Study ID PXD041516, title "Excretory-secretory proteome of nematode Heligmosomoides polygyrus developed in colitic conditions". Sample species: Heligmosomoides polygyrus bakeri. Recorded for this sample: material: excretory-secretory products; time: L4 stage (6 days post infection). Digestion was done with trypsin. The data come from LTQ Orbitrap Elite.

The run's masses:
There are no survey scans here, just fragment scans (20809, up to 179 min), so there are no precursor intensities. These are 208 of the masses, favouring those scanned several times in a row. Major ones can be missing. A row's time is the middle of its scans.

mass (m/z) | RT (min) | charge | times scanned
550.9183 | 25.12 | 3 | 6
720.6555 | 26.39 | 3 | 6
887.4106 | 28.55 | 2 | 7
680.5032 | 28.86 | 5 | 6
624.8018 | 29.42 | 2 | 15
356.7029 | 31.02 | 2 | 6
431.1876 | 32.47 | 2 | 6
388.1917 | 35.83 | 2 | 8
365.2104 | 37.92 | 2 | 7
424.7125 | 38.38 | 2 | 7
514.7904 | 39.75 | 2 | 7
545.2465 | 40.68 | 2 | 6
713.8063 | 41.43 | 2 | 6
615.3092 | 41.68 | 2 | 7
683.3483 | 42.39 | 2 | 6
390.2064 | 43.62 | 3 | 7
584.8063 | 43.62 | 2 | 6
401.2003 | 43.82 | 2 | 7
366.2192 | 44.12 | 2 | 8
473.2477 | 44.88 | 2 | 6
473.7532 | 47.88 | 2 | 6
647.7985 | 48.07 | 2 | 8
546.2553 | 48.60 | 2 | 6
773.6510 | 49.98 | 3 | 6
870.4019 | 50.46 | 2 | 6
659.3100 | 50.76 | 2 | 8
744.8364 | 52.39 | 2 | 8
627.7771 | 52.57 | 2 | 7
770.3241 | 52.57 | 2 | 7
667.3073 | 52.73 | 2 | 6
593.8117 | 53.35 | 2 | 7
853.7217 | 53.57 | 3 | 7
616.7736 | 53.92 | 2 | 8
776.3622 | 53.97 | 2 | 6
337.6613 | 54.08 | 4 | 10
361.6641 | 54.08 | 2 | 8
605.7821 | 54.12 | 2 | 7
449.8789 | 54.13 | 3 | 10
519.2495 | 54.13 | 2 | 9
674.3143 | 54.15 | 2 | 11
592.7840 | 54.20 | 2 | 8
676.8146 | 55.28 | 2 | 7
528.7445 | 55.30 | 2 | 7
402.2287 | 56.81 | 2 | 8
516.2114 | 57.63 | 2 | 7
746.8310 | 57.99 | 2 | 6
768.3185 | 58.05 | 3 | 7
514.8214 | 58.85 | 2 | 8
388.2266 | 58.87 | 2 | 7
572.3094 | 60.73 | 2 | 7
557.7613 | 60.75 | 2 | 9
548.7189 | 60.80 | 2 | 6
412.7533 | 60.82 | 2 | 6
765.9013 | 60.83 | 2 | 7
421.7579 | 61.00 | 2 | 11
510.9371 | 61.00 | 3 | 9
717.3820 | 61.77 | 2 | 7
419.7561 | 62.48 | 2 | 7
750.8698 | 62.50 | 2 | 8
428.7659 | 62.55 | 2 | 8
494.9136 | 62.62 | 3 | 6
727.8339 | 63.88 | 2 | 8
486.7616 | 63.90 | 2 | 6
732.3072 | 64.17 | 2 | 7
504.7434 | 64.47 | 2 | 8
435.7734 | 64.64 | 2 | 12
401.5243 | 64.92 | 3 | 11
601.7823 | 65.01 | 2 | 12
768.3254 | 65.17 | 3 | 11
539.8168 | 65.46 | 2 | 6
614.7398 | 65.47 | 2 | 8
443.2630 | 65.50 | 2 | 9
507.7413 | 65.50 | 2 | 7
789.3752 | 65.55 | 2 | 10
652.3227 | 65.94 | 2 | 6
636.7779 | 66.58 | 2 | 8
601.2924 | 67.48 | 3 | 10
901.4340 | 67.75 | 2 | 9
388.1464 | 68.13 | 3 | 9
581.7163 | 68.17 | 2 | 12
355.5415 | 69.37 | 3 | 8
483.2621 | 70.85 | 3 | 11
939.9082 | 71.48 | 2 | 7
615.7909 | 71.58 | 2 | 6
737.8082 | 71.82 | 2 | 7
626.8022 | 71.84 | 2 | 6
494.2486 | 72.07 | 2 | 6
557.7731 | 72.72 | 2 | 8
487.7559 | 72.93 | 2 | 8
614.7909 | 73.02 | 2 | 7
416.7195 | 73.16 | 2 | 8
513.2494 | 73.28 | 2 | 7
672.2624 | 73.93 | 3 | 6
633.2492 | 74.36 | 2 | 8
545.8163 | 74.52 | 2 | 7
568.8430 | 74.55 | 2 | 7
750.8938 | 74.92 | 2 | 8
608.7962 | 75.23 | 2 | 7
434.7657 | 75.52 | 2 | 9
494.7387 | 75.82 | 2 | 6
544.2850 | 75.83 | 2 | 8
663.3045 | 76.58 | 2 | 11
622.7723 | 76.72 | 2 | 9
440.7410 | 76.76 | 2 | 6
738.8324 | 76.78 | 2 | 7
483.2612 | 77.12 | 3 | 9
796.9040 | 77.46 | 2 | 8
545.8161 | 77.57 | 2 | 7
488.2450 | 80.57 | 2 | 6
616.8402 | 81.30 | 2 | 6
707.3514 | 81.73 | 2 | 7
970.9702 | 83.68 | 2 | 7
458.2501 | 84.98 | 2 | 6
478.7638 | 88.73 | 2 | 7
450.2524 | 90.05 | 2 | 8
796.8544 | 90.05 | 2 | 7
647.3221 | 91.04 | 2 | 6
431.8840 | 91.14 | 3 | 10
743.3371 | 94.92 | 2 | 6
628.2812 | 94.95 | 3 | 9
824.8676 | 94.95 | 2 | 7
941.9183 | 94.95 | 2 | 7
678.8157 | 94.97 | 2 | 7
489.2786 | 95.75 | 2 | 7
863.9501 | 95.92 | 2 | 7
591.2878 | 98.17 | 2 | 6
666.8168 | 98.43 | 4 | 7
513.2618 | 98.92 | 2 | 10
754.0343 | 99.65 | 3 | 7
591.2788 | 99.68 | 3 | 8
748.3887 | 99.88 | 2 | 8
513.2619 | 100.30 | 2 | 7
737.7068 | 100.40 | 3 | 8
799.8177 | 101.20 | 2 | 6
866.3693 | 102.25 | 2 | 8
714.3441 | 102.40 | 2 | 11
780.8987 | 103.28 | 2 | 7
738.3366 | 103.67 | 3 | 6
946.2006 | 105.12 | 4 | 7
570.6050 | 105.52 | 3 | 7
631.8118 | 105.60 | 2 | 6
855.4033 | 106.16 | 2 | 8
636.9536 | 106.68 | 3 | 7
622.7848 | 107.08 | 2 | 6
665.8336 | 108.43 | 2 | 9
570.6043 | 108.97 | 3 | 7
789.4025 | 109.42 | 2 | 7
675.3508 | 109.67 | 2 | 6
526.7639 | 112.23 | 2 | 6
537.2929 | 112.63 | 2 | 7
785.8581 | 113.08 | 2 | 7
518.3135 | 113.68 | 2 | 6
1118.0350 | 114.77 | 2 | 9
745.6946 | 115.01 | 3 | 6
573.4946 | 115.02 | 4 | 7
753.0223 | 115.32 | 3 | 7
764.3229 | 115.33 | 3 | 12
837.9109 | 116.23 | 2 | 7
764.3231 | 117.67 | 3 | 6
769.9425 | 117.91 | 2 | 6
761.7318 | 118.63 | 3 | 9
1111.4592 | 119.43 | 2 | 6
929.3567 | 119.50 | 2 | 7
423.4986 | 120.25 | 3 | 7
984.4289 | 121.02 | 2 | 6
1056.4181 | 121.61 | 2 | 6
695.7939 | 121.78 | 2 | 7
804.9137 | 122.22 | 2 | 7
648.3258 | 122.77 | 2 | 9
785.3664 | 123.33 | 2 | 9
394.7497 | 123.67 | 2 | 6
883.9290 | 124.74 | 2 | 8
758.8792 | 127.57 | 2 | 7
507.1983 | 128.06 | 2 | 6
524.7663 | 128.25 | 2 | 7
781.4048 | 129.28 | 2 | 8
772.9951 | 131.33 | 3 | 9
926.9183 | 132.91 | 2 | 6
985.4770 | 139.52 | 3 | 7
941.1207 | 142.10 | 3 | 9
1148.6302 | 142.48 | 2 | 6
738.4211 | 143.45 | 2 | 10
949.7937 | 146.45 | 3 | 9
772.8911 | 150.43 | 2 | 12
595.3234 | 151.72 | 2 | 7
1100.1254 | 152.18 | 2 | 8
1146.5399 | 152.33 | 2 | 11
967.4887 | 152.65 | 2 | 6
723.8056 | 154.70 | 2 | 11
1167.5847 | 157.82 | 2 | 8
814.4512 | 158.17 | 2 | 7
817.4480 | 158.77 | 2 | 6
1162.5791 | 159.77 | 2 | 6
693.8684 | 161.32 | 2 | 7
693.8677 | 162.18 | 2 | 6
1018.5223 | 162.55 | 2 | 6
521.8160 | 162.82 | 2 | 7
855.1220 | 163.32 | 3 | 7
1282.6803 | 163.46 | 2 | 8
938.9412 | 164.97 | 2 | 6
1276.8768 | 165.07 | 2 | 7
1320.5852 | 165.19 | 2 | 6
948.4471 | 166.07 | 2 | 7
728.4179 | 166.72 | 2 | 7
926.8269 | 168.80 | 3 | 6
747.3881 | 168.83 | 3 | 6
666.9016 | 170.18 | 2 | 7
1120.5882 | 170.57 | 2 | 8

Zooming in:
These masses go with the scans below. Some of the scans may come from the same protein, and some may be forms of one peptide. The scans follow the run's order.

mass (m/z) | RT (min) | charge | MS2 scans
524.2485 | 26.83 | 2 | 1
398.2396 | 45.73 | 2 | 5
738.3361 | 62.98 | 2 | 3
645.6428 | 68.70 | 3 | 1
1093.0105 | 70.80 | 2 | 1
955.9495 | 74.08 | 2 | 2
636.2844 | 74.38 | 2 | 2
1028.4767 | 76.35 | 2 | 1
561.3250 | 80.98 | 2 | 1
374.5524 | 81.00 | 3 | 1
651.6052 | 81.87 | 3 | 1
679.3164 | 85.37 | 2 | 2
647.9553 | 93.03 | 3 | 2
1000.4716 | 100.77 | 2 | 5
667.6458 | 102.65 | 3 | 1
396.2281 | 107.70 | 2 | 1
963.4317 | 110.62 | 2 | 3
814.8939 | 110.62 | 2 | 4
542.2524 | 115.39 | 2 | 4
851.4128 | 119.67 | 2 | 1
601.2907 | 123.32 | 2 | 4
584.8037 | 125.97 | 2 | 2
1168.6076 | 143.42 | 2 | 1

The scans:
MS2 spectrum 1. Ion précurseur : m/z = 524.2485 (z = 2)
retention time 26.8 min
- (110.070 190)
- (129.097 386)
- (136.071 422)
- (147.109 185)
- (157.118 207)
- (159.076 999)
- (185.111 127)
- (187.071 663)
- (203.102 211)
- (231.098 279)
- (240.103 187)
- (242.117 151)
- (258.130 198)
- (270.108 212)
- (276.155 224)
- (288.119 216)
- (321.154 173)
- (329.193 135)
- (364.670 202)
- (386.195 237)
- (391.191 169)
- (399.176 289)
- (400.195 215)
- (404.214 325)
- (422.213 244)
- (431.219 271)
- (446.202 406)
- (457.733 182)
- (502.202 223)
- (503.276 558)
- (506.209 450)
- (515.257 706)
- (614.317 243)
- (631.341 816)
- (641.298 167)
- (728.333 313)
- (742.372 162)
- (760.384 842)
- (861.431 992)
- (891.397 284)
Rank 1: DATEQVQEK (strong, 90%)
Marked peaks:
m/z 276.16: y2 +EK
m/z 404.21: y3 +Q
m/z 631.34: y5 +QV
m/z 760.38: y6 +E
m/z 861.43: y7 +T
m/z 431.22: y7^2+
m/z 187.07: b2 +DA
m/z 288.12: b3 +T
m/z 614.32: y5-NH3
m/z 742.37: y6-H2O
m/z 422.21: y7-H2O^2+
m/z 457.73: y8-H2O^2+
m/z 270.11: b3-H2O
m/z 159.08: a2
m/z 203.10: internal TE-CO
m/z 231.10: internal TE

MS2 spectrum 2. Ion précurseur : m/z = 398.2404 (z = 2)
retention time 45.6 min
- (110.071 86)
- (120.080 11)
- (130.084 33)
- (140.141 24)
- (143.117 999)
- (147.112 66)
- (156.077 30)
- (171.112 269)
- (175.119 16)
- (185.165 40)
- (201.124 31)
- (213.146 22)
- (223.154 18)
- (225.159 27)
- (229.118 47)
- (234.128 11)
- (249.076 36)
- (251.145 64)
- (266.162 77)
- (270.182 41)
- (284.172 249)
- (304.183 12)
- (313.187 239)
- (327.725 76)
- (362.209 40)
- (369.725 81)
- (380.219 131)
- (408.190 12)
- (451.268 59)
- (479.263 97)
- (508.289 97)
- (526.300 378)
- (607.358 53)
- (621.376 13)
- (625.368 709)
Rank 1: GLVELHK (moderate, 80%)
Marked peaks:
m/z 147.11: y1 +K
m/z 284.17: y2 +H
m/z 526.30: y4 +EL
m/z 625.37: y5 +V
m/z 313.19: y5^2+
m/z 369.73: y6^2+ +L
m/z 171.11: b2 +GL
m/z 270.18: b3 +V
m/z 130.08: y1-NH3
m/z 266.16: y2-H2O
m/z 508.29: y4-H2O
m/z 607.36: y5-H2O
m/z 304.18: y5-H2O^2+
m/z 143.12: a2
m/z 201.12: internal VE-CO
m/z 229.12: internal VE
m/z 479.26: internal VELH
m/z 110.07: immonium H

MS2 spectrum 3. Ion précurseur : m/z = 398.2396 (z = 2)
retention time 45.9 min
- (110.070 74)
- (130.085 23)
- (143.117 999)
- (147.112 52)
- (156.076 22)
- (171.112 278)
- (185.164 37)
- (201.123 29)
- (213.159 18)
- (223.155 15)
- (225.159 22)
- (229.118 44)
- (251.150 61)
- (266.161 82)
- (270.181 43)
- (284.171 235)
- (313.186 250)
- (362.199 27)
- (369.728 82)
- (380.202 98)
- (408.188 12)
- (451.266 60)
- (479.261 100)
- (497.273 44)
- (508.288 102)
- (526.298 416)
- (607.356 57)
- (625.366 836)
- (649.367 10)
Rank 1: GLVELHK (moderate, 75%)
Marked peaks:
m/z 147.11: y1 +K
m/z 284.17: y2 +H
m/z 526.30: y4 +EL
m/z 625.37: y5 +V
m/z 313.19: y5^2+
m/z 369.73: y6^2+ +L
m/z 171.11: b2 +GL
m/z 270.18: b3 +V
m/z 649.37: b6 +ELH
m/z 130.09: y1-NH3
m/z 266.16: y2-H2O
m/z 508.29: y4-H2O
m/z 607.36: y5-H2O
m/z 143.12: a2
m/z 185.16: internal LV-CO
m/z 201.12: internal VE-CO
m/z 213.16: internal LV
m/z 223.16: internal LH-CO
m/z 229.12: internal VE
m/z 251.15: internal LH
m/z 479.26: internal VELH
m/z 110.07: immonium H

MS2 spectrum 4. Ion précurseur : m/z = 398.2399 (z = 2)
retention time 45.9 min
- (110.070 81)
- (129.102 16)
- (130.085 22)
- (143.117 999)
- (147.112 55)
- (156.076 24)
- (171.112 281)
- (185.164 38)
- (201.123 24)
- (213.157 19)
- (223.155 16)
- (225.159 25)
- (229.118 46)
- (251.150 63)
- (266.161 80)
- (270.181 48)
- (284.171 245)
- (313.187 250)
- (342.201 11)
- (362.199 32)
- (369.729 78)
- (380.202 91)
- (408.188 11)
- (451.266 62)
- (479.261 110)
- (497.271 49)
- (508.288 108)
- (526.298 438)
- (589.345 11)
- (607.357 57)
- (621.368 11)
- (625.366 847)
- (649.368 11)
Rank 1: GLVELHK (moderate, 80%)
Marked peaks:
m/z 147.11: y1 +K
m/z 284.17: y2 +H
m/z 526.30: y4 +EL
m/z 625.37: y5 +V
m/z 313.19: y5^2+
m/z 369.73: y6^2+ +L
m/z 171.11: b2 +GL
m/z 270.18: b3 +V
m/z 649.37: b6 +ELH
m/z 129.10: y1-H2O
m/z 130.09: y1-NH3
m/z 266.16: y2-H2O
m/z 508.29: y4-H2O
m/z 607.36: y5-H2O
m/z 143.12: a2
m/z 621.37: a6
m/z 185.16: internal LV-CO
m/z 201.12: internal VE-CO
m/z 213.16: internal LV
m/z 223.16: internal LH-CO
m/z 229.12: internal VE
m/z 251.15: internal LH
m/z 342.20: internal LVE
m/z 479.26: internal VELH
m/z 110.07: immonium H

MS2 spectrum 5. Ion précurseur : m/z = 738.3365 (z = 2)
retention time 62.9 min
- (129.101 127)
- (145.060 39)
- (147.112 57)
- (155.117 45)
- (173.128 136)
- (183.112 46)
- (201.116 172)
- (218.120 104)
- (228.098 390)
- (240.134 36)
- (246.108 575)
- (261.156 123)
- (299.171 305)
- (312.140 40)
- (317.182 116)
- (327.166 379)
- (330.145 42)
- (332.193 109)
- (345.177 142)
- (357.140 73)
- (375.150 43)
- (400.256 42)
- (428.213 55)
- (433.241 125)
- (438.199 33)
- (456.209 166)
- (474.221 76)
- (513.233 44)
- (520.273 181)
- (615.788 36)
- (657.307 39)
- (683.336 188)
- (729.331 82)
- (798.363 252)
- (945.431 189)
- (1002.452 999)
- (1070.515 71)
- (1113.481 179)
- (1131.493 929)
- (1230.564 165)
Rank 1: SGTVEGFDYSTANK (very strong, 99%)
Marked peaks:
m/z 147.11: y1 +K
m/z 261.16: y2 +N
m/z 332.19: y3 +A
m/z 433.24: y4 +T
m/z 520.27: y5 +S
m/z 683.34: y6 +Y
m/z 798.36: y7 +D
m/z 945.43: y8 +F
m/z 1002.45: y9 +G
m/z 1131.49: y10 +E
m/z 1230.56: y11 +V
m/z 615.79: y11^2+
m/z 145.06: b2 +SG
m/z 246.11: b3 +T
m/z 345.18: b4 +V
m/z 474.22: b5 +E
m/z 129.10: y1-H2O
m/z 1113.48: y10-H2O
m/z 657.31: y12-H2O^2+
m/z 228.10: b3-H2O
m/z 327.17: b4-H2O
m/z 456.21: b5-H2O
m/z 513.23: b6-H2O
m/z 317.18: a4
m/z 729.33: p-H2O^2+

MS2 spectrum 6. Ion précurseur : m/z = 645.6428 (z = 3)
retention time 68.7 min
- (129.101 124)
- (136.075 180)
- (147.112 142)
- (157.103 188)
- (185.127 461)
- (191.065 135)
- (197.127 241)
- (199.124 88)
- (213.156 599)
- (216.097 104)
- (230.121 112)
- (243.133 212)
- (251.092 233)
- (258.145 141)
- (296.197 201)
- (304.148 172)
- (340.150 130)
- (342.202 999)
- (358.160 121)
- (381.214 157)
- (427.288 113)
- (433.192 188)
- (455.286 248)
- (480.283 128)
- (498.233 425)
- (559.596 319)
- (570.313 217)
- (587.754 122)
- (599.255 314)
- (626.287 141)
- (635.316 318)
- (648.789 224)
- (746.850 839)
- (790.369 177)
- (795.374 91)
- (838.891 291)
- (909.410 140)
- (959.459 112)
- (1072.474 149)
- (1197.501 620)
Rank 1: SGLPSPVVPEQHDDDVDK picked at isotope +1 (strong, 90%)
Marked peaks:
m/z 147.11: y1 +K
m/z 1197.50: y10
m/z 599.26: y10^2+
m/z 648.79: y11^2+ +V
m/z 746.85: y13^2+ +PV
m/z 790.37: y14^2+ +S
m/z 838.89: y15^2+ +P
m/z 559.60: y15^3+
m/z 258.15: b3 +SGL
m/z 129.10: y1-H2O
m/z 296.20: internal PVV
m/z 381.21: internal PSPV
m/z 480.28: internal PSPVV

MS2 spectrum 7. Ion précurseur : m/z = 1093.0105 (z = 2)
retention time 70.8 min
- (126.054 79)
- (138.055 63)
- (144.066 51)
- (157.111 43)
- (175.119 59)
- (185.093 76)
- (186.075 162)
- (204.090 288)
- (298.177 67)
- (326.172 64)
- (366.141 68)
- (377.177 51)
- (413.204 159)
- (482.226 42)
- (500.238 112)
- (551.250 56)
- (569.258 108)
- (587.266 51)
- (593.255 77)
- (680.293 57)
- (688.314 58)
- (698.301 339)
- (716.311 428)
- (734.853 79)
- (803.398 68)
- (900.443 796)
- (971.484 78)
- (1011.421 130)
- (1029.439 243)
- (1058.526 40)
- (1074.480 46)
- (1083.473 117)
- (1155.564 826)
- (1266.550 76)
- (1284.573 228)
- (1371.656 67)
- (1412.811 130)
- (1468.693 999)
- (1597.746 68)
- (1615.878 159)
Rank 1: SPIDSSEPSEPSAPPLSESDR picked at isotope +1 (strong, 90%)
Marked peaks:
m/z 175.12: y1 +R
m/z 377.18: y3 +SD
m/z 593.26: y5 +SE
m/z 803.40: y7 +PL
m/z 900.44: y8 +P
m/z 971.48: y9 +A
m/z 1058.53: y10 +S
m/z 1155.56: y11 +P
m/z 1371.66: y13 +SE
m/z 1468.69: y14 +P
m/z 734.85: y14^2+
m/z 1597.75: y15 +E
m/z 185.09: b2 +SP
m/z 298.18: b3 +I
m/z 413.20: b4 +D
m/z 500.24: b5 +S
m/z 587.27: b6 +S
m/z 716.31: b7 +E
m/z 1029.44: b10 +PSE
m/z 1284.57: b13 +PSA
m/z 482.23: b5-H2O
m/z 569.26: b6-H2O
m/z 698.30: b7-H2O
m/z 1011.42: b10-H2O
m/z 1266.55: b13-H2O
m/z 688.31: a7
m/z 326.17: internal PID

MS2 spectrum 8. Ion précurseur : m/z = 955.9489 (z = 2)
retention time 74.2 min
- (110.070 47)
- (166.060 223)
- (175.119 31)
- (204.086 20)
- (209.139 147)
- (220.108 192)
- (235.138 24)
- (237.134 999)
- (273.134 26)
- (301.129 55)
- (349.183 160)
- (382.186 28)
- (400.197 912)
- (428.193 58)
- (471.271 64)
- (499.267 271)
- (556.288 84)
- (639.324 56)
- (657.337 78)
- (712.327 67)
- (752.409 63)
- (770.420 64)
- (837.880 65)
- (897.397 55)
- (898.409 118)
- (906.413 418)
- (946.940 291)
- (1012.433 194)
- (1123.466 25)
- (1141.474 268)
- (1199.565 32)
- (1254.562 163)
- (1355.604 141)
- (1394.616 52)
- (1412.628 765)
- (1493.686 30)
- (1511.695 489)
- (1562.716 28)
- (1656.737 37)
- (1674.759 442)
Rank 1: VHYVGTLENGETFDSSR (very strong, 99%)
Marked peaks:
m/z 175.12: y1 +R
m/z 349.18: y3 +SS
m/z 712.33: y6 +TFD
m/z 1012.43: y9 +NGE
m/z 1141.47: y10 +E
m/z 1254.56: y11 +L
m/z 1355.60: y12 +T
m/z 1412.63: y13 +G
m/z 1511.70: y14 +V
m/z 1674.76: y15 +Y
m/z 837.88: y15^2+
m/z 906.41: y16^2+ +H
m/z 237.13: b2 +VH
m/z 400.20: b3 +Y
m/z 499.27: b4 +V
m/z 556.29: b5 +G
m/z 657.34: b6 +T
m/z 770.42: b7 +L
m/z 1199.57: b11
m/z 1562.72: b14 +TFD
m/z 1123.47: y10-H2O
m/z 1394.62: y13-H2O
m/z 1493.69: y14-H2O
m/z 1656.74: y15-H2O
m/z 382.19: b3-H2O
m/z 639.32: b6-H2O
m/z 752.41: b7-H2O
m/z 209.14: a2
m/z 471.27: a4
m/z 946.94: p-H2O^2+
m/z 273.13: internal HY-CO
m/z 301.13: internal HY
m/z 110.07: immonium H

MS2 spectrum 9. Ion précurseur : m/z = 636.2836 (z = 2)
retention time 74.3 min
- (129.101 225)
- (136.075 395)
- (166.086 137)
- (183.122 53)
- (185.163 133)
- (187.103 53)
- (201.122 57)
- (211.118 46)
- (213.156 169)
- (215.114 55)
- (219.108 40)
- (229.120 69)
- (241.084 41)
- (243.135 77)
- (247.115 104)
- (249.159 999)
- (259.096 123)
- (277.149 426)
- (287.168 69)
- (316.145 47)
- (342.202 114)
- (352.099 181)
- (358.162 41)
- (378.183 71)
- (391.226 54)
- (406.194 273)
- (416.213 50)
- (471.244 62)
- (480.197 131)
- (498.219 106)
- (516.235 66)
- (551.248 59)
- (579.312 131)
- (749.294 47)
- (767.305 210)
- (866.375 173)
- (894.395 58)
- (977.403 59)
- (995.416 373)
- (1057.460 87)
Rank 1: YIEVESAKPC[Methylthio]S (very strong, 99%)
Marked peaks:
m/z 352.10: y3 +PC[Methylthio]S
m/z 480.20: y4 +K
m/z 767.31: y7 +ESA
m/z 866.38: y8 +V
m/z 995.42: y9 +E
m/z 406.19: b3 +YIE
m/z 749.29: y7-H2O
m/z 977.40: y9-H2O
m/z 249.16: a2
m/z 201.12: internal EV-CO
m/z 229.12: internal EV
m/z 243.14: internal IE
m/z 342.20: internal IEV
m/z 358.16: internal EVE
m/z 416.21: internal ESAK
m/z 471.24: internal IEVE
m/z 136.08: immonium Y

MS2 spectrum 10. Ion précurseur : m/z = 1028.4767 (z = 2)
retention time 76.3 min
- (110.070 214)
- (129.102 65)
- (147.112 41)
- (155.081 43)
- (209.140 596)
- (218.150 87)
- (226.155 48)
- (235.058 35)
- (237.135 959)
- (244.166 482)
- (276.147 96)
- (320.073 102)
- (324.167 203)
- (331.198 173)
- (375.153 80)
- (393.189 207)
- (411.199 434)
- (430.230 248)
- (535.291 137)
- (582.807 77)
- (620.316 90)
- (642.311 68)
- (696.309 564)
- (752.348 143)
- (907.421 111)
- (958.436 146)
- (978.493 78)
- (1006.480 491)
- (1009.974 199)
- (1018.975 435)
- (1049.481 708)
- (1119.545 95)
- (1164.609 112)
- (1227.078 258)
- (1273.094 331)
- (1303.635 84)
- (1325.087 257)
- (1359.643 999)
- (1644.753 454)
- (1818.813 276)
Rank 1: HVSSPGMPNVPAEYEESPK picked at isotope +1 (very strong, 99%)
Marked peaks:
m/z 147.11: y1 +K
m/z 244.17: y2 +P
m/z 331.20: y3 +S
m/z 752.35: y6 +YEE
m/z 1049.48: y9 +PAE
m/z 1359.64: y12 +PNV
m/z 1644.75: y15 +PGM
m/z 1818.81: y17 +SS
m/z 237.14: b2 +HV
m/z 324.17: b3 +S
m/z 411.20: b4 +S
m/z 696.31: b7 +PGM
m/z 907.42: b9 +PN
m/z 1006.48: b10 +V
m/z 129.10: y1-H2O
m/z 226.16: y2-H2O
m/z 393.19: b4-H2O
m/z 209.14: a2
m/z 1018.98: p-H2O^2+
m/z 155.08: internal PG
m/z 110.07: immonium H

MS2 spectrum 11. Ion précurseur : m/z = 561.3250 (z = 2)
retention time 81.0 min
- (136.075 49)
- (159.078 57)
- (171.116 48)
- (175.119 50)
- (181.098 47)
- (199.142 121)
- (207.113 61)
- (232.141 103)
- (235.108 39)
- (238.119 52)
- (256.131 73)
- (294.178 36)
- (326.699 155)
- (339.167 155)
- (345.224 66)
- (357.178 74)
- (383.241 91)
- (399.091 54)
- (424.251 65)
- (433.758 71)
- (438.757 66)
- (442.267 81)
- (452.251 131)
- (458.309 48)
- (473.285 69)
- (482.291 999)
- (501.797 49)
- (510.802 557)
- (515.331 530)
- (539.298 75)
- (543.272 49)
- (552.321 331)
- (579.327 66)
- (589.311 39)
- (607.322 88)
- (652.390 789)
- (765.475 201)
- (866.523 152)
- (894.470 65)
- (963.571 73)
Rank 1: TGPTLHGLIGR (very strong, 99%)
Marked peaks:
m/z 175.12: y1 +R
m/z 232.14: y2 +G
m/z 345.22: y3 +I
m/z 458.31: y4 +L
m/z 515.33: y5 +G
m/z 652.39: y6 +H
m/z 326.70: y6^2+
m/z 765.48: y7 +L
m/z 383.24: y7^2+
m/z 866.52: y8 +T
m/z 963.57: y9 +P
m/z 482.29: y9^2+
m/z 510.80: y10^2+ +G
m/z 159.08: b2 +TG
m/z 256.13: b3 +P
m/z 357.18: b4 +T
m/z 607.32: b6 +LH
m/z 473.29: y9-H2O^2+
m/z 501.80: y10-H2O^2+
m/z 238.12: b3-H2O
m/z 339.17: b4-H2O
m/z 452.25: b5-H2O
m/z 589.31: b6-H2O
m/z 579.33: a6
m/z 552.32: p-H2O^2+

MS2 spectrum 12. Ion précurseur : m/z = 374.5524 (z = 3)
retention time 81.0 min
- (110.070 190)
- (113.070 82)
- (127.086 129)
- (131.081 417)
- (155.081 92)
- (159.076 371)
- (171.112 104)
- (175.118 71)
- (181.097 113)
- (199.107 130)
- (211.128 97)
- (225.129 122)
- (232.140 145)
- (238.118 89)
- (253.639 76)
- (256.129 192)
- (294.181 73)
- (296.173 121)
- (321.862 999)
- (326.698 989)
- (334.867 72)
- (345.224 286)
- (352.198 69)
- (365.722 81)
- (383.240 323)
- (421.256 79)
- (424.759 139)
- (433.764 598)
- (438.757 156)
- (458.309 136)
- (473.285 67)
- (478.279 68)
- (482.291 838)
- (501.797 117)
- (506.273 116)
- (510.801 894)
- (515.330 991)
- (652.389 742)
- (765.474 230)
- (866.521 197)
The same neutral mass as scan 11, in a different charge state and at about the same time. Shared peaks include scan 11's y5, y6, y6^2+, y7, y7^2+, y8, y9^2+ and y10^2+.
Rank 1: TGPTLHGLIGR (very strong, 99%)
Marked peaks:
m/z 175.12: y1 +R
m/z 232.14: y2 +G
m/z 345.22: y3 +I
m/z 458.31: y4 +L
m/z 515.33: y5 +G
m/z 652.39: y6 +H
m/z 326.70: y6^2+
m/z 765.47: y7 +L
m/z 383.24: y7^2+
m/z 866.52: y8 +T
m/z 433.76: y8^2+
m/z 482.29: y9^2+ +P
m/z 321.86: y9^3+
m/z 510.80: y10^2+ +G
m/z 159.08: b2 +TG
m/z 256.13: b3 +P
m/z 424.76: y8-H2O^2+
m/z 473.29: y9-H2O^2+
m/z 501.80: y10-H2O^2+
m/z 238.12: b3-H2O
m/z 131.08: a2
m/z 127.09: internal GP-CO
m/z 155.08: internal GP
m/z 171.11: internal GL
m/z 181.10: internal PT-H2O
m/z 199.11: internal PT
m/z 352.20: internal TLH
m/z 421.26: internal LHGL
m/z 506.27: internal PTLHG
m/z 110.07: immonium H

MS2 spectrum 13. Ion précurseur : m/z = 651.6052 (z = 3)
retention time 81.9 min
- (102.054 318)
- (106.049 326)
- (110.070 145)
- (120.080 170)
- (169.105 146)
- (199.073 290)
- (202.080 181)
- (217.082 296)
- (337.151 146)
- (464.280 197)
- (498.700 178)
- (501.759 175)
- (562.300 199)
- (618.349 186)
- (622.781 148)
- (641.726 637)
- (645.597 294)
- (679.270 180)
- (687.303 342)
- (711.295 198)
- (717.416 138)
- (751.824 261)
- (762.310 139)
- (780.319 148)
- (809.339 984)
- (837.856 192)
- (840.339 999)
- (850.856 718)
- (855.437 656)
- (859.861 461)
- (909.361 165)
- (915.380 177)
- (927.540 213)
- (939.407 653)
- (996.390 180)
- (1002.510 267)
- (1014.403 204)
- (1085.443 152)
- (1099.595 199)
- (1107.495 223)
Rank 1: RYLEC[Methylthio]EVPAHEEDTES (very strong, 99%)
Marked peaks:
m/z 106.05: y1 +S
m/z 1014.40: y9
m/z 562.30: b4
m/z 711.30: b5 +C[Methylthio]
m/z 840.34: b6 +E
m/z 939.41: b7 +V
m/z 1107.50: b9 +PA
m/z 622.78: b10^2+ +H
m/z 687.30: b11^2+ +E
m/z 751.82: b12^2+ +E
m/z 809.34: b13^2+ +D
m/z 859.86: b14^2+ +T
m/z 217.08: y2-H2O
m/z 996.39: y9-H2O
m/z 498.70: y9-H2O^2+
m/z 850.86: b14-H2O^2+
m/z 915.38: b15-H2O^2+
m/z 645.60: p-H2O^3+
m/z 679.27: internal PAHEED
m/z 102.05: immonium E
m/z 110.07: immonium H

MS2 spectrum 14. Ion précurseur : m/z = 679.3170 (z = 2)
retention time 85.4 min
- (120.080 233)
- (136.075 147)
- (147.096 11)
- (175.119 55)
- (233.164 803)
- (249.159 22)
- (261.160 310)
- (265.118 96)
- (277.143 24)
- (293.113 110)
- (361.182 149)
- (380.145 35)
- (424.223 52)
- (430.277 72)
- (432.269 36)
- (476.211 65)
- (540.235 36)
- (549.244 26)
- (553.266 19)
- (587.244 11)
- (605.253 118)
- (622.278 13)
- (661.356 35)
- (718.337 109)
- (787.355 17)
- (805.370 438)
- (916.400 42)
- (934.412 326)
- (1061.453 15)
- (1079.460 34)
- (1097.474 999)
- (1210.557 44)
Rank 1: FIYESLEDGER (very strong, 99%)
Marked peaks:
m/z 175.12: y1 +R
m/z 361.18: y3 +GE
m/z 476.21: y4 +D
m/z 605.25: y5 +E
m/z 718.34: y6 +L
m/z 805.37: y7 +S
m/z 934.41: y8 +E
m/z 1097.47: y9 +Y
m/z 549.24: y9^2+
m/z 1210.56: y10 +I
m/z 261.16: b2 +FI
m/z 424.22: b3 +Y
m/z 553.27: b4 +E
m/z 587.24: y5-H2O
m/z 787.36: y7-H2O
m/z 916.40: y8-H2O
m/z 1079.46: y9-H2O
m/z 540.24: y9-H2O^2+
m/z 233.16: a2
m/z 265.12: internal YE-CO
m/z 293.11: internal YE
m/z 380.15: internal YES
m/z 120.08: immonium F
m/z 136.08: immonium Y

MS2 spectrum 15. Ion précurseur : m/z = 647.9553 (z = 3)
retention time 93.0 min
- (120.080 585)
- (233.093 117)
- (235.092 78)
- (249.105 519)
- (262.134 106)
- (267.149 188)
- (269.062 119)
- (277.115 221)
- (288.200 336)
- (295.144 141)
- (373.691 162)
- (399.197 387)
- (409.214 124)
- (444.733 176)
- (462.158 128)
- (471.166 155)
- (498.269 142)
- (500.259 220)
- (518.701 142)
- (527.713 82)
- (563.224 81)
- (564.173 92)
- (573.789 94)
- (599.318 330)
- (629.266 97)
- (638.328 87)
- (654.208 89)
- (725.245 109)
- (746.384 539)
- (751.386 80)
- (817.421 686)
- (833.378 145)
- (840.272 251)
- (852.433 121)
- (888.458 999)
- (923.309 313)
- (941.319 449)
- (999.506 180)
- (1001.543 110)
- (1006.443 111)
Rank 1: FEM[Oxidation]DDADTIAAFTVHDK (very strong, 99%)
Marked peaks:
m/z 399.20: y3 +HDK
m/z 498.27: y4 +V
m/z 599.32: y5 +T
m/z 746.38: y6 +F
m/z 373.69: y6^2+
m/z 817.42: y7 +A
m/z 409.21: y7^2+
m/z 888.46: y8 +A
m/z 444.73: y8^2+
m/z 1001.54: y9 +I
m/z 833.38: y15^2+
m/z 277.12: b2 +FE
m/z 654.21: b5 +M[Oxidation]DD
m/z 725.25: b6 +A
m/z 840.27: b7 +D
m/z 941.32: b8 +T
m/z 923.31: b8-H2O
m/z 120.08: immonium F

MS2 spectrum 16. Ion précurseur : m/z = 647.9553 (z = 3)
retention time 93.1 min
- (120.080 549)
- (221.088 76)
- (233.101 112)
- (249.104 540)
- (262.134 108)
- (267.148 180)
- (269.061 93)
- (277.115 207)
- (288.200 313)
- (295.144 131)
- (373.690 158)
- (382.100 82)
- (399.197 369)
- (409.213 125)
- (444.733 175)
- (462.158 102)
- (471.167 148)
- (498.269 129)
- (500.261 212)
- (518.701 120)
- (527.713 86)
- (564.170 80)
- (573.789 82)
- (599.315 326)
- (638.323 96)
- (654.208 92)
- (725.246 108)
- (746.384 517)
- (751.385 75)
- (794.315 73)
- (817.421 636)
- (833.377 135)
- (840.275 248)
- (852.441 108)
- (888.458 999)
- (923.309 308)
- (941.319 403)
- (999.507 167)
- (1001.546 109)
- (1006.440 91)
The same precursor as scan 15 and at about the same time. Shared peaks include scan 15's y5, y6, y7, y7^2+, y8, y8^2+, y9 and y15^2+.
Rank 1: FEM[Oxidation]DDADTIAAFTVHDK (very strong, 99%)
Marked peaks:
m/z 399.20: y3 +HDK
m/z 498.27: y4 +V
m/z 599.32: y5 +T
m/z 746.38: y6 +F
m/z 817.42: y7 +A
m/z 409.21: y7^2+
m/z 888.46: y8 +A
m/z 444.73: y8^2+
m/z 1001.55: y9 +I
m/z 833.38: y15^2+
m/z 277.12: b2 +FE
m/z 654.21: b5 +M[Oxidation]DD
m/z 725.25: b6 +A
m/z 840.28: b7 +D
m/z 941.32: b8 +T
m/z 923.31: b8-H2O
m/z 120.08: immonium F

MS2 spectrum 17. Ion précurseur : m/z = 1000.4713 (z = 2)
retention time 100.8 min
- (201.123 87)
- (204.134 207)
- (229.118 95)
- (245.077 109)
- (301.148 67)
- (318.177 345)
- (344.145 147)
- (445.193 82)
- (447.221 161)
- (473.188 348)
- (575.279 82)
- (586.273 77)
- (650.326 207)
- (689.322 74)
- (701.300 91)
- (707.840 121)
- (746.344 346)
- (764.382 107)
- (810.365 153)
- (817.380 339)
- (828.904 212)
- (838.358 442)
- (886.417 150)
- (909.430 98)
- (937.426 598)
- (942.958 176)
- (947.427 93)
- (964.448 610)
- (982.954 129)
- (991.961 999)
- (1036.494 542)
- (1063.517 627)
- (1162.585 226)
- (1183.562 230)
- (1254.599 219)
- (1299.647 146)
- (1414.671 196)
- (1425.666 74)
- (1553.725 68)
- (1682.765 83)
Rank 1: DLDEIDHVVFAGNQENGK (very strong, 99%)
Marked peaks:
m/z 204.13: y2 +GK
m/z 318.18: y3 +N
m/z 447.22: y4 +E
m/z 575.28: y5 +Q
m/z 689.32: y6 +N
m/z 746.34: y7 +G
m/z 817.38: y8 +A
m/z 964.45: y9 +F
m/z 1063.52: y10 +V
m/z 1162.59: y11 +V
m/z 1299.65: y12 +H
m/z 650.33: y12^2+
m/z 1414.67: y13 +D
m/z 707.84: y13^2+
m/z 764.38: y14^2+ +I
m/z 828.90: y15^2+ +E
m/z 886.42: y16^2+ +D
m/z 942.96: y17^2+ +L
m/z 229.12: b2 +DL
m/z 344.15: b3 +D
m/z 473.19: b4 +E
m/z 586.27: b5 +I
m/z 701.30: b6 +D
m/z 838.36: b7 +H
m/z 937.43: b8 +V
m/z 1036.49: b9 +V
m/z 1183.56: b10 +F
m/z 1254.60: b11 +A
m/z 1425.67: b13 +GN
m/z 1553.73: b14 +Q
m/z 1682.77: b15 +E
m/z 301.15: y3-NH3
m/z 947.43: y9-NH3
m/z 201.12: a2
m/z 445.19: a4
m/z 810.37: a7
m/z 909.43: a8
m/z 991.96: p-NH3^2+
m/z 245.08: internal DE

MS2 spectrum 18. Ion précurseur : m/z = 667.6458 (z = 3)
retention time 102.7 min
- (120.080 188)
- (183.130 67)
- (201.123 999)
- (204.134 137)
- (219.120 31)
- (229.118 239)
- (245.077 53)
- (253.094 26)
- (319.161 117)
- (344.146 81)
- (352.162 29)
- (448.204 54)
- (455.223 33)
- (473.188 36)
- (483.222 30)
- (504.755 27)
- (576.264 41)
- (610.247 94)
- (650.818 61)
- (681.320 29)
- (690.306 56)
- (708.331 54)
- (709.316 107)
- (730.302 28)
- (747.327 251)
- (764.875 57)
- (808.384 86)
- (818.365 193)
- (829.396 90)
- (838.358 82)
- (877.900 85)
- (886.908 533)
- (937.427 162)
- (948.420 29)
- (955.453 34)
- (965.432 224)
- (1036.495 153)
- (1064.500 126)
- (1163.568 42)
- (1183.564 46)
Compared with scan 17, this peptide measures about 0.99 Da heavier. The peaks in common include that scan's b2, b3, b4, b7, b8, b9, b10 and y2. Shifted by that mass: scan 17's y3 to 319.16, y4 to 448.20, y5 to 576.26, y6 to 690.31, y7 to 747.33.
Rank 1: DLDEIDHVVFAGNQEN[Deamidated]GK (very strong, 99%)
Marked peaks:
m/z 204.13: y2 +GK
m/z 319.16: y3 +N[Deamidated]
m/z 448.20: y4 +E
m/z 576.26: y5 +Q
m/z 690.31: y6 +N
m/z 747.33: y7 +G
m/z 818.37: y8 +A
m/z 965.43: y9 +F
m/z 483.22: y9^2+
m/z 1064.50: y10 +V
m/z 1163.57: y11 +V
m/z 650.82: y12^2+ +H
m/z 708.33: y13^2+ +D
m/z 764.88: y14^2+ +I
m/z 829.40: y15^2+ +E
m/z 886.91: y16^2+ +D
m/z 229.12: b2 +DL
m/z 344.15: b3 +D
m/z 473.19: b4 +E
m/z 838.36: b7 +IDH
m/z 937.43: b8 +V
m/z 1036.50: b9 +V
m/z 1183.56: b10 +F
m/z 730.30: y7-NH3
m/z 877.90: y16-H2O^2+
m/z 201.12: a2
m/z 245.08: internal DE
m/z 253.09: internal DH
m/z 352.16: internal DHV
m/z 120.08: immonium F

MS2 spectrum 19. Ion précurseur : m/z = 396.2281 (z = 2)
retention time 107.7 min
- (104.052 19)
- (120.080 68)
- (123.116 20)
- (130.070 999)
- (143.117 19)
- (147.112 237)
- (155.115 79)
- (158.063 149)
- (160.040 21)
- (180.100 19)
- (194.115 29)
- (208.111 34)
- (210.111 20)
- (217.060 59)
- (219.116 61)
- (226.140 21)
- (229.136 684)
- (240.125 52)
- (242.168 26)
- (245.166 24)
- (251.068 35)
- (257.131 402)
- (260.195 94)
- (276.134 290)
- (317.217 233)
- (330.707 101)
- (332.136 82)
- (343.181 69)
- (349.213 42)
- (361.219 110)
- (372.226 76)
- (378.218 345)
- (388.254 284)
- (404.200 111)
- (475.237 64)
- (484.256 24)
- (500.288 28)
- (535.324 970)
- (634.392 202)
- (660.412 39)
Rank 1: [Delta:H(2)C(2)]-MVFAGLK (strong, 90%)
Marked peaks:
m/z 147.11: y1 +K
m/z 260.20: y2 +L
m/z 317.22: y3 +G
m/z 388.25: y4 +A
m/z 535.32: y5 +F
m/z 634.39: y6 +V
m/z 158.06: b1 +[Delta:H(2)C(2)]-M
m/z 257.13: b2 +V
m/z 404.20: b3 +F
m/z 475.24: b4 +A
m/z 130.07: a1
m/z 229.14: a2
m/z 276.13: internal FAG
m/z 104.05: immonium M
m/z 120.08: immonium F

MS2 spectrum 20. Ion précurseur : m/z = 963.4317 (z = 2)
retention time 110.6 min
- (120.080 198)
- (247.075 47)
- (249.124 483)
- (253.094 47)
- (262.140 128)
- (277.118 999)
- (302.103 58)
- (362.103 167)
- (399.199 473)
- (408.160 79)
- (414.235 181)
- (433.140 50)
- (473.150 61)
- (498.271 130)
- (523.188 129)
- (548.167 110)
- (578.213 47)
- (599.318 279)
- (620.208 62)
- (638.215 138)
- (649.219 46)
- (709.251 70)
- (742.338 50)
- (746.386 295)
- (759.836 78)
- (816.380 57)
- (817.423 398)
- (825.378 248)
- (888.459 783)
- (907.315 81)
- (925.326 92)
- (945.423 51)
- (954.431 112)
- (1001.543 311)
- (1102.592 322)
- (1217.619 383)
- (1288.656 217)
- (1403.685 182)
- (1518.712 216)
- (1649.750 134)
Relative to scan 15, this peptide measures about 16.00 Da lighter. The peaks in common include scan 15's b2, y3, y4, y5, y6, y7, y8 and y9. Moved by the same mass, divided by the ion's charge: that scan's b5 to 638.22, b6 to 709.25, b8 to 925.33, y15^2+ to 825.38.
Rank 1: FEMDDADTIAAFTVHDK (very strong, 99%)
Marked peaks:
m/z 262.14: y2 +DK
m/z 399.20: y3 +H
m/z 498.27: y4 +V
m/z 599.32: y5 +T
m/z 746.39: y6 +F
m/z 817.42: y7 +A
m/z 888.46: y8 +A
m/z 1001.54: y9 +I
m/z 1102.59: y10 +T
m/z 1217.62: y11 +D
m/z 1288.66: y12 +A
m/z 1403.69: y13 +D
m/z 1518.71: y14 +D
m/z 1649.75: y15 +M
m/z 825.38: y15^2+
m/z 277.12: b2 +FE
m/z 408.16: b3 +M
m/z 523.19: b4 +D
m/z 638.22: b5 +D
m/z 709.25: b6 +A
m/z 925.33: b8 +DT
m/z 816.38: y15-H2O^2+
m/z 620.21: b5-H2O
m/z 907.32: b8-H2O
m/z 249.12: a2
m/z 954.43: p-H2O^2+
m/z 247.08: internal MD
m/z 253.09: internal HD
m/z 362.10: internal MDD
m/z 433.14: internal MDDA
m/z 120.08: immonium F

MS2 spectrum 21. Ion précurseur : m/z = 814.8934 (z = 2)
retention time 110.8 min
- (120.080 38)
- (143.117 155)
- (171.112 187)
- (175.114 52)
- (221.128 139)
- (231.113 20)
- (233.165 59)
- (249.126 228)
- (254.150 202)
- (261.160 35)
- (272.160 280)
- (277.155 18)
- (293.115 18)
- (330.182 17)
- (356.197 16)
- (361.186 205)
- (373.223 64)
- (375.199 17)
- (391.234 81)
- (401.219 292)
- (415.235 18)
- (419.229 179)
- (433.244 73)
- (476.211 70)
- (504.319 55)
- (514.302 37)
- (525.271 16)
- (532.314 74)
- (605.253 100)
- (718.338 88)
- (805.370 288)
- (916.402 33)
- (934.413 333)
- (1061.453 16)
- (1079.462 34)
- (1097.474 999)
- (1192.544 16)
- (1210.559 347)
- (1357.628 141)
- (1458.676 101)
Compared with scan 14, the neutral mass is about 271.15 Da heavier. The peaks in common include scan 14's y3, y4, y5, y6, y7, y8, y9 and y10. Shifted by that mass: scan 14's b2 to 532.31 (b5 here).
Rank 1: AVTFIYESLEDGER (very strong, 99%)
Marked peaks:
m/z 361.19: y3 +GER
m/z 476.21: y4 +D
m/z 605.25: y5 +E
m/z 718.34: y6 +L
m/z 805.37: y7 +S
m/z 934.41: y8 +E
m/z 1097.47: y9 +Y
m/z 1210.56: y10 +I
m/z 1357.63: y11 +F
m/z 1458.68: y12 +T
m/z 171.11: b2 +AV
m/z 272.16: b3 +T
m/z 419.23: b4 +F
m/z 532.31: b5 +I
m/z 916.40: y8-H2O
m/z 1079.46: y9-H2O
m/z 1192.54: y10-H2O
m/z 254.15: b3-H2O
m/z 401.22: b4-H2O
m/z 514.30: b5-H2O
m/z 143.12: a2
m/z 391.23: a4
m/z 504.32: a5
m/z 221.13: internal TF-CO
m/z 231.11: internal TF-H2O
m/z 233.17: internal FI-CO
m/z 249.13: internal TF
m/z 261.16: internal FI
m/z 277.16: internal IY
m/z 293.12: internal YE
m/z 525.27: internal TFIY
m/z 120.08: immonium F

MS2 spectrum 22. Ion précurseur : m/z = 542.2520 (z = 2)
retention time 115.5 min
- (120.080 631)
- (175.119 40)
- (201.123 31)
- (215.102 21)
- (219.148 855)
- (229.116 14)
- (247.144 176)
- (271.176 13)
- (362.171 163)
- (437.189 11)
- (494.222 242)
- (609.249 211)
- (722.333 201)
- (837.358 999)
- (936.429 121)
Rank 1: FVDLVGC[Methylthio]ER (very strong, 99%)
Marked peaks:
m/z 175.12: y1 +R
m/z 609.25: y5
m/z 722.33: y6 +L
m/z 837.36: y7 +D
m/z 936.43: y8 +V
m/z 247.14: b2 +FV
m/z 362.17: b3 +D
m/z 219.15: a2
m/z 215.10: internal VD
m/z 120.08: immonium F

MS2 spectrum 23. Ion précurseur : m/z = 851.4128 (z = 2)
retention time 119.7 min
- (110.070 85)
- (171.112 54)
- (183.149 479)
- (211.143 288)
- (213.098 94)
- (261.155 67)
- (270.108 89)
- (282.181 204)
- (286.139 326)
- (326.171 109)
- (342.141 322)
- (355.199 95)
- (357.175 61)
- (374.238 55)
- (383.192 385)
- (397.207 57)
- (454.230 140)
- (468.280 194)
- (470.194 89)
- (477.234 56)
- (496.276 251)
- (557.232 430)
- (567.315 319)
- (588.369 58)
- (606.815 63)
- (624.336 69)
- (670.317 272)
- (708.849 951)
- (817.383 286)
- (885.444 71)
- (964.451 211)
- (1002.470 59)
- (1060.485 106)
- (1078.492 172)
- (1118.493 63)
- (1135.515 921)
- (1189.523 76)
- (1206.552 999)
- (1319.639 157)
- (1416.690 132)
Rank 1: LGDPIAGNFFLSQHEG (very strong, 99%)
Marked peaks:
m/z 342.14: y3 +HEG
m/z 470.19: y4 +Q
m/z 557.23: y5 +S
m/z 670.32: y6 +L
m/z 817.38: y7 +F
m/z 964.45: y8 +F
m/z 1078.49: y9 +N
m/z 1135.52: y10 +G
m/z 1206.55: y11 +A
m/z 1319.64: y12 +I
m/z 1416.69: y13 +P
m/z 708.85: y13^2+
m/z 171.11: b2 +LG
m/z 286.14: b3 +D
m/z 383.19: b4 +P
m/z 496.28: b5 +I
m/z 567.32: b6 +A
m/z 624.34: b7 +G
m/z 885.44: b9 +NF
m/z 1060.49: y9-H2O
m/z 1118.49: y10-NH3
m/z 1189.52: y11-NH3
m/z 355.20: a4
m/z 468.28: a5
m/z 183.15: internal PI-CO
m/z 211.14: internal PI
m/z 270.11: internal GDP
m/z 282.18: internal PIA
m/z 326.17: internal DPI
m/z 397.21: internal DPIA
m/z 110.07: immonium H

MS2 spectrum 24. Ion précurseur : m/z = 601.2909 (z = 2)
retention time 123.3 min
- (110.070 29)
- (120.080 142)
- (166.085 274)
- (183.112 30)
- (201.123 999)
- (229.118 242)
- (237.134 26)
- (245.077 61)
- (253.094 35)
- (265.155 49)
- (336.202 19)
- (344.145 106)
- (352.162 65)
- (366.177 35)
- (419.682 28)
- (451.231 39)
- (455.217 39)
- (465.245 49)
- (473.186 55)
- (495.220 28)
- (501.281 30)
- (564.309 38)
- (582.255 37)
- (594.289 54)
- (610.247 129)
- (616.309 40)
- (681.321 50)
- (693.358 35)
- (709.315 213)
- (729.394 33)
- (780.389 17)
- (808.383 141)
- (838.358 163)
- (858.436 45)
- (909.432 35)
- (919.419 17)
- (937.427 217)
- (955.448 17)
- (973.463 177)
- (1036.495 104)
Relative to scan 17, the neutral mass is about 798.36 Da lighter. The peaks in common include scan 17's b2, b3, b4, b7, b8 and b9. Moved by the same mass: that scan's y9 to 166.09 (y1 here), y10 to 265.16 (y2 here), y12 to 501.28 (y4 here), y13 to 616.31 (y5 here).
Rank 1: DLDEIDHVVF (very strong, 99%)
Marked peaks:
m/z 166.09: y1 +F
m/z 265.16: y2 +V
m/z 501.28: y4 +HV
m/z 616.31: y5 +D
m/z 729.39: y6 +I
m/z 858.44: y7 +E
m/z 973.46: y8 +D
m/z 229.12: b2 +DL
m/z 344.15: b3 +D
m/z 473.19: b4 +E
m/z 838.36: b7 +IDH
m/z 419.68: b7^2+
m/z 937.43: b8 +V
m/z 1036.50: b9 +V
m/z 955.45: y8-H2O
m/z 919.42: b8-H2O
m/z 201.12: a2
m/z 909.43: a8
m/z 237.13: internal HV
m/z 245.08: internal DE
m/z 253.09: internal DH
m/z 336.20: internal HVV
m/z 352.16: internal DHV
m/z 366.18: internal IDH
m/z 451.23: internal DHVV
m/z 465.25: internal IDHV
m/z 495.22: internal EIDH
m/z 110.07: immonium H
m/z 120.08: immonium F

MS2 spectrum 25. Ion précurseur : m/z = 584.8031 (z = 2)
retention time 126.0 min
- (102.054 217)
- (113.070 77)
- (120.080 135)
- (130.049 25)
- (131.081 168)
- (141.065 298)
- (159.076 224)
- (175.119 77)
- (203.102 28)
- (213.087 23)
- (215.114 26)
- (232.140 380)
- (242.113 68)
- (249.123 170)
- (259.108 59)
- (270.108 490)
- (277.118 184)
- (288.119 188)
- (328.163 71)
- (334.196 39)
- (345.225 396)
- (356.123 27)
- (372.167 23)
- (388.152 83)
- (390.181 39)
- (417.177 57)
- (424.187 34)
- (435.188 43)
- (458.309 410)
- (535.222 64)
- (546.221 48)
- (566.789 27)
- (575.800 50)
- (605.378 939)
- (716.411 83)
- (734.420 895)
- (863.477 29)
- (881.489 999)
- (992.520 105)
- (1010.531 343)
Rank 1: GTEFEFLLGR (very strong, 99%)
Marked peaks:
m/z 175.12: y1 +R
m/z 232.14: y2 +G
m/z 345.23: y3 +L
m/z 458.31: y4 +L
m/z 605.38: y5 +F
m/z 734.42: y6 +E
m/z 881.49: y7 +F
m/z 1010.53: y8 +E
m/z 159.08: b2 +GT
m/z 288.12: b3 +E
m/z 435.19: b4 +F
m/z 215.11: y2-NH3
m/z 716.41: y6-H2O
m/z 863.48: y7-H2O
m/z 992.52: y8-H2O
m/z 141.07: b2-H2O
m/z 270.11: b3-H2O
m/z 417.18: b4-H2O
m/z 546.22: b5-H2O
m/z 131.08: a2
m/z 575.80: p-H2O^2+
m/z 249.12: internal EF-CO
m/z 259.11: internal EF-H2O
m/z 277.12: internal EF
m/z 424.19: internal FEF
m/z 102.05: immonium E
m/z 120.08: immonium F

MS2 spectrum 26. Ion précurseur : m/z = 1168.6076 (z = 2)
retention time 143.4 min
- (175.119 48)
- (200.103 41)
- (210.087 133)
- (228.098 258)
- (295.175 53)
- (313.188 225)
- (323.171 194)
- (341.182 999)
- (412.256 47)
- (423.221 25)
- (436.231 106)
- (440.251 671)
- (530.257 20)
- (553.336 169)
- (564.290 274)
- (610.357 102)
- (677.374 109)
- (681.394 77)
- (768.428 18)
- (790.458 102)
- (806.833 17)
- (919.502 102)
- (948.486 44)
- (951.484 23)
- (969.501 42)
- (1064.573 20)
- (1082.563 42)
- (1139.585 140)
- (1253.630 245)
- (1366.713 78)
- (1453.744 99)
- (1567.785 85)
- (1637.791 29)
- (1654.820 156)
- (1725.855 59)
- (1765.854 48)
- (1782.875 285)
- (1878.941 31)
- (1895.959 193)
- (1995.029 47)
Rank 1: no reliable match

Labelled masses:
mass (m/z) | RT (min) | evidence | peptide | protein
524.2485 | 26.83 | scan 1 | DATEQVQEK | KH_dom_type_1 domain-containing protein (A0A8L8Q7T5)
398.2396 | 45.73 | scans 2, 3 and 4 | GLVELHK (uncertain) | Oncosphere protein (A0A183F2E3), if the peptide is right
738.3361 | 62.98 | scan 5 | SGTVEGFDYSTANK | Cytochrome c domain-containing protein (A0A183GUB8)
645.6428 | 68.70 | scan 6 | SGLPSPVVPEQHDDDVDK picked at isotope +1 | KH_dom_type_1 domain-containing protein (A0A8L8Q7T5)
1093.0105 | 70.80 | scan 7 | SPIDSSEPSEPSAPPLSESDR picked at isotope +1 | KH_dom_type_1 domain-containing protein (A0A8L8Q7T5)
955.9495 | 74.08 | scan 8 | VHYVGTLENGETFDSSR | peptidylprolyl isomerase (A0A3P8FXN5)
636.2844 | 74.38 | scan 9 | YIEVESAKPC[Methylthio]S | Cytochrome c domain-containing protein (A0A183GUB8)
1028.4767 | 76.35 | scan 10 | HVSSPGMPNVPAEYEESPK picked at isotope +1 | KH_dom_type_1 domain-containing protein (A0A8L8Q7T5)
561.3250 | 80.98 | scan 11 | TGPTLHGLIGR | Cytochrome c domain-containing protein (A0A183GUB8)
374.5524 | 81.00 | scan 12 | TGPTLHGLIGR | Cytochrome c domain-containing protein (A0A183GUB8)
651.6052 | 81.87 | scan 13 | RYLEC[Methylthio]EVPAHEEDTES | Oncosphere protein (A0A183F2E3)
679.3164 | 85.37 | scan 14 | FIYESLEDGER | Oncosphere protein (A0A183F2E3)
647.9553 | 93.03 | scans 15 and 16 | FEM[Oxidation]DDADTIAAFTVHDK | Oncosphere protein (A0A183F2E3)
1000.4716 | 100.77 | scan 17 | DLDEIDHVVFAGNQENGK | Oncosphere protein (A0A183F2E3)
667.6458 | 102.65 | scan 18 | DLDEIDHVVFAGNQEN[Deamidated]GK | Oncosphere protein (A0A183F2E3)
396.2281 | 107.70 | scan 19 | [Delta:H(2)C(2)]-MVFAGLK | Cytochrome c domain-containing protein (A0A183GUB8)
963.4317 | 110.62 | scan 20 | FEMDDADTIAAFTVHDK | Oncosphere protein (A0A183F2E3)
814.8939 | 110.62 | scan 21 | AVTFIYESLEDGER | Oncosphere protein (A0A183F2E3)
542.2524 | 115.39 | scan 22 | FVDLVGC[Methylthio]ER | Oncosphere protein (A0A183F2E3)
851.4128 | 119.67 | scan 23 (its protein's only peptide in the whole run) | LGDPIAGNFFLSQHEG | Phosphatidylethanolamine-binding protein (A0A183F4J6) (rests on one peptide)
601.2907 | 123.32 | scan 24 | DLDEIDHVVF | Oncosphere protein (A0A183F2E3)
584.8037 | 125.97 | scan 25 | GTEFEFLLGR | peptidylprolyl isomerase (A0A3P8FXN5)
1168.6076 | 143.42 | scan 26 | not assigned | -

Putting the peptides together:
- Scans 1, 6, 7 and 10: 4 peptides of KH_dom_type_1 domain-containing protein (A0A8L8Q7T5). These scans cover residues 316-373 and 594-602 of its 802 residues.
- Scans 5, 9, 11, 12 and 19: 4 peptides of Cytochrome c domain-containing protein (HPBE_LOCUS26287, A0A183GUB8). These scans cover residues 42-52, 54-67, 94-100 and 111-121 of its 121 residues.
- Scans 8 and 25: 2 peptides of peptidylprolyl isomerase (HPBE_LOCUS21151, A0A3P8FXN5). These scans cover residues 39-55 and 58-67 of its 137 residues.
- Scans 13, 14, 15, 16, 17, 18, 20, 21, 22 and 24: 7 peptides of Oncosphere protein (HPBE_LOCUS290, A0A183F2E3). These scans cover residues 20-28, 52-100 and 113-128 of its 128 residues. Scans 2, 3 and 4 may belong here too.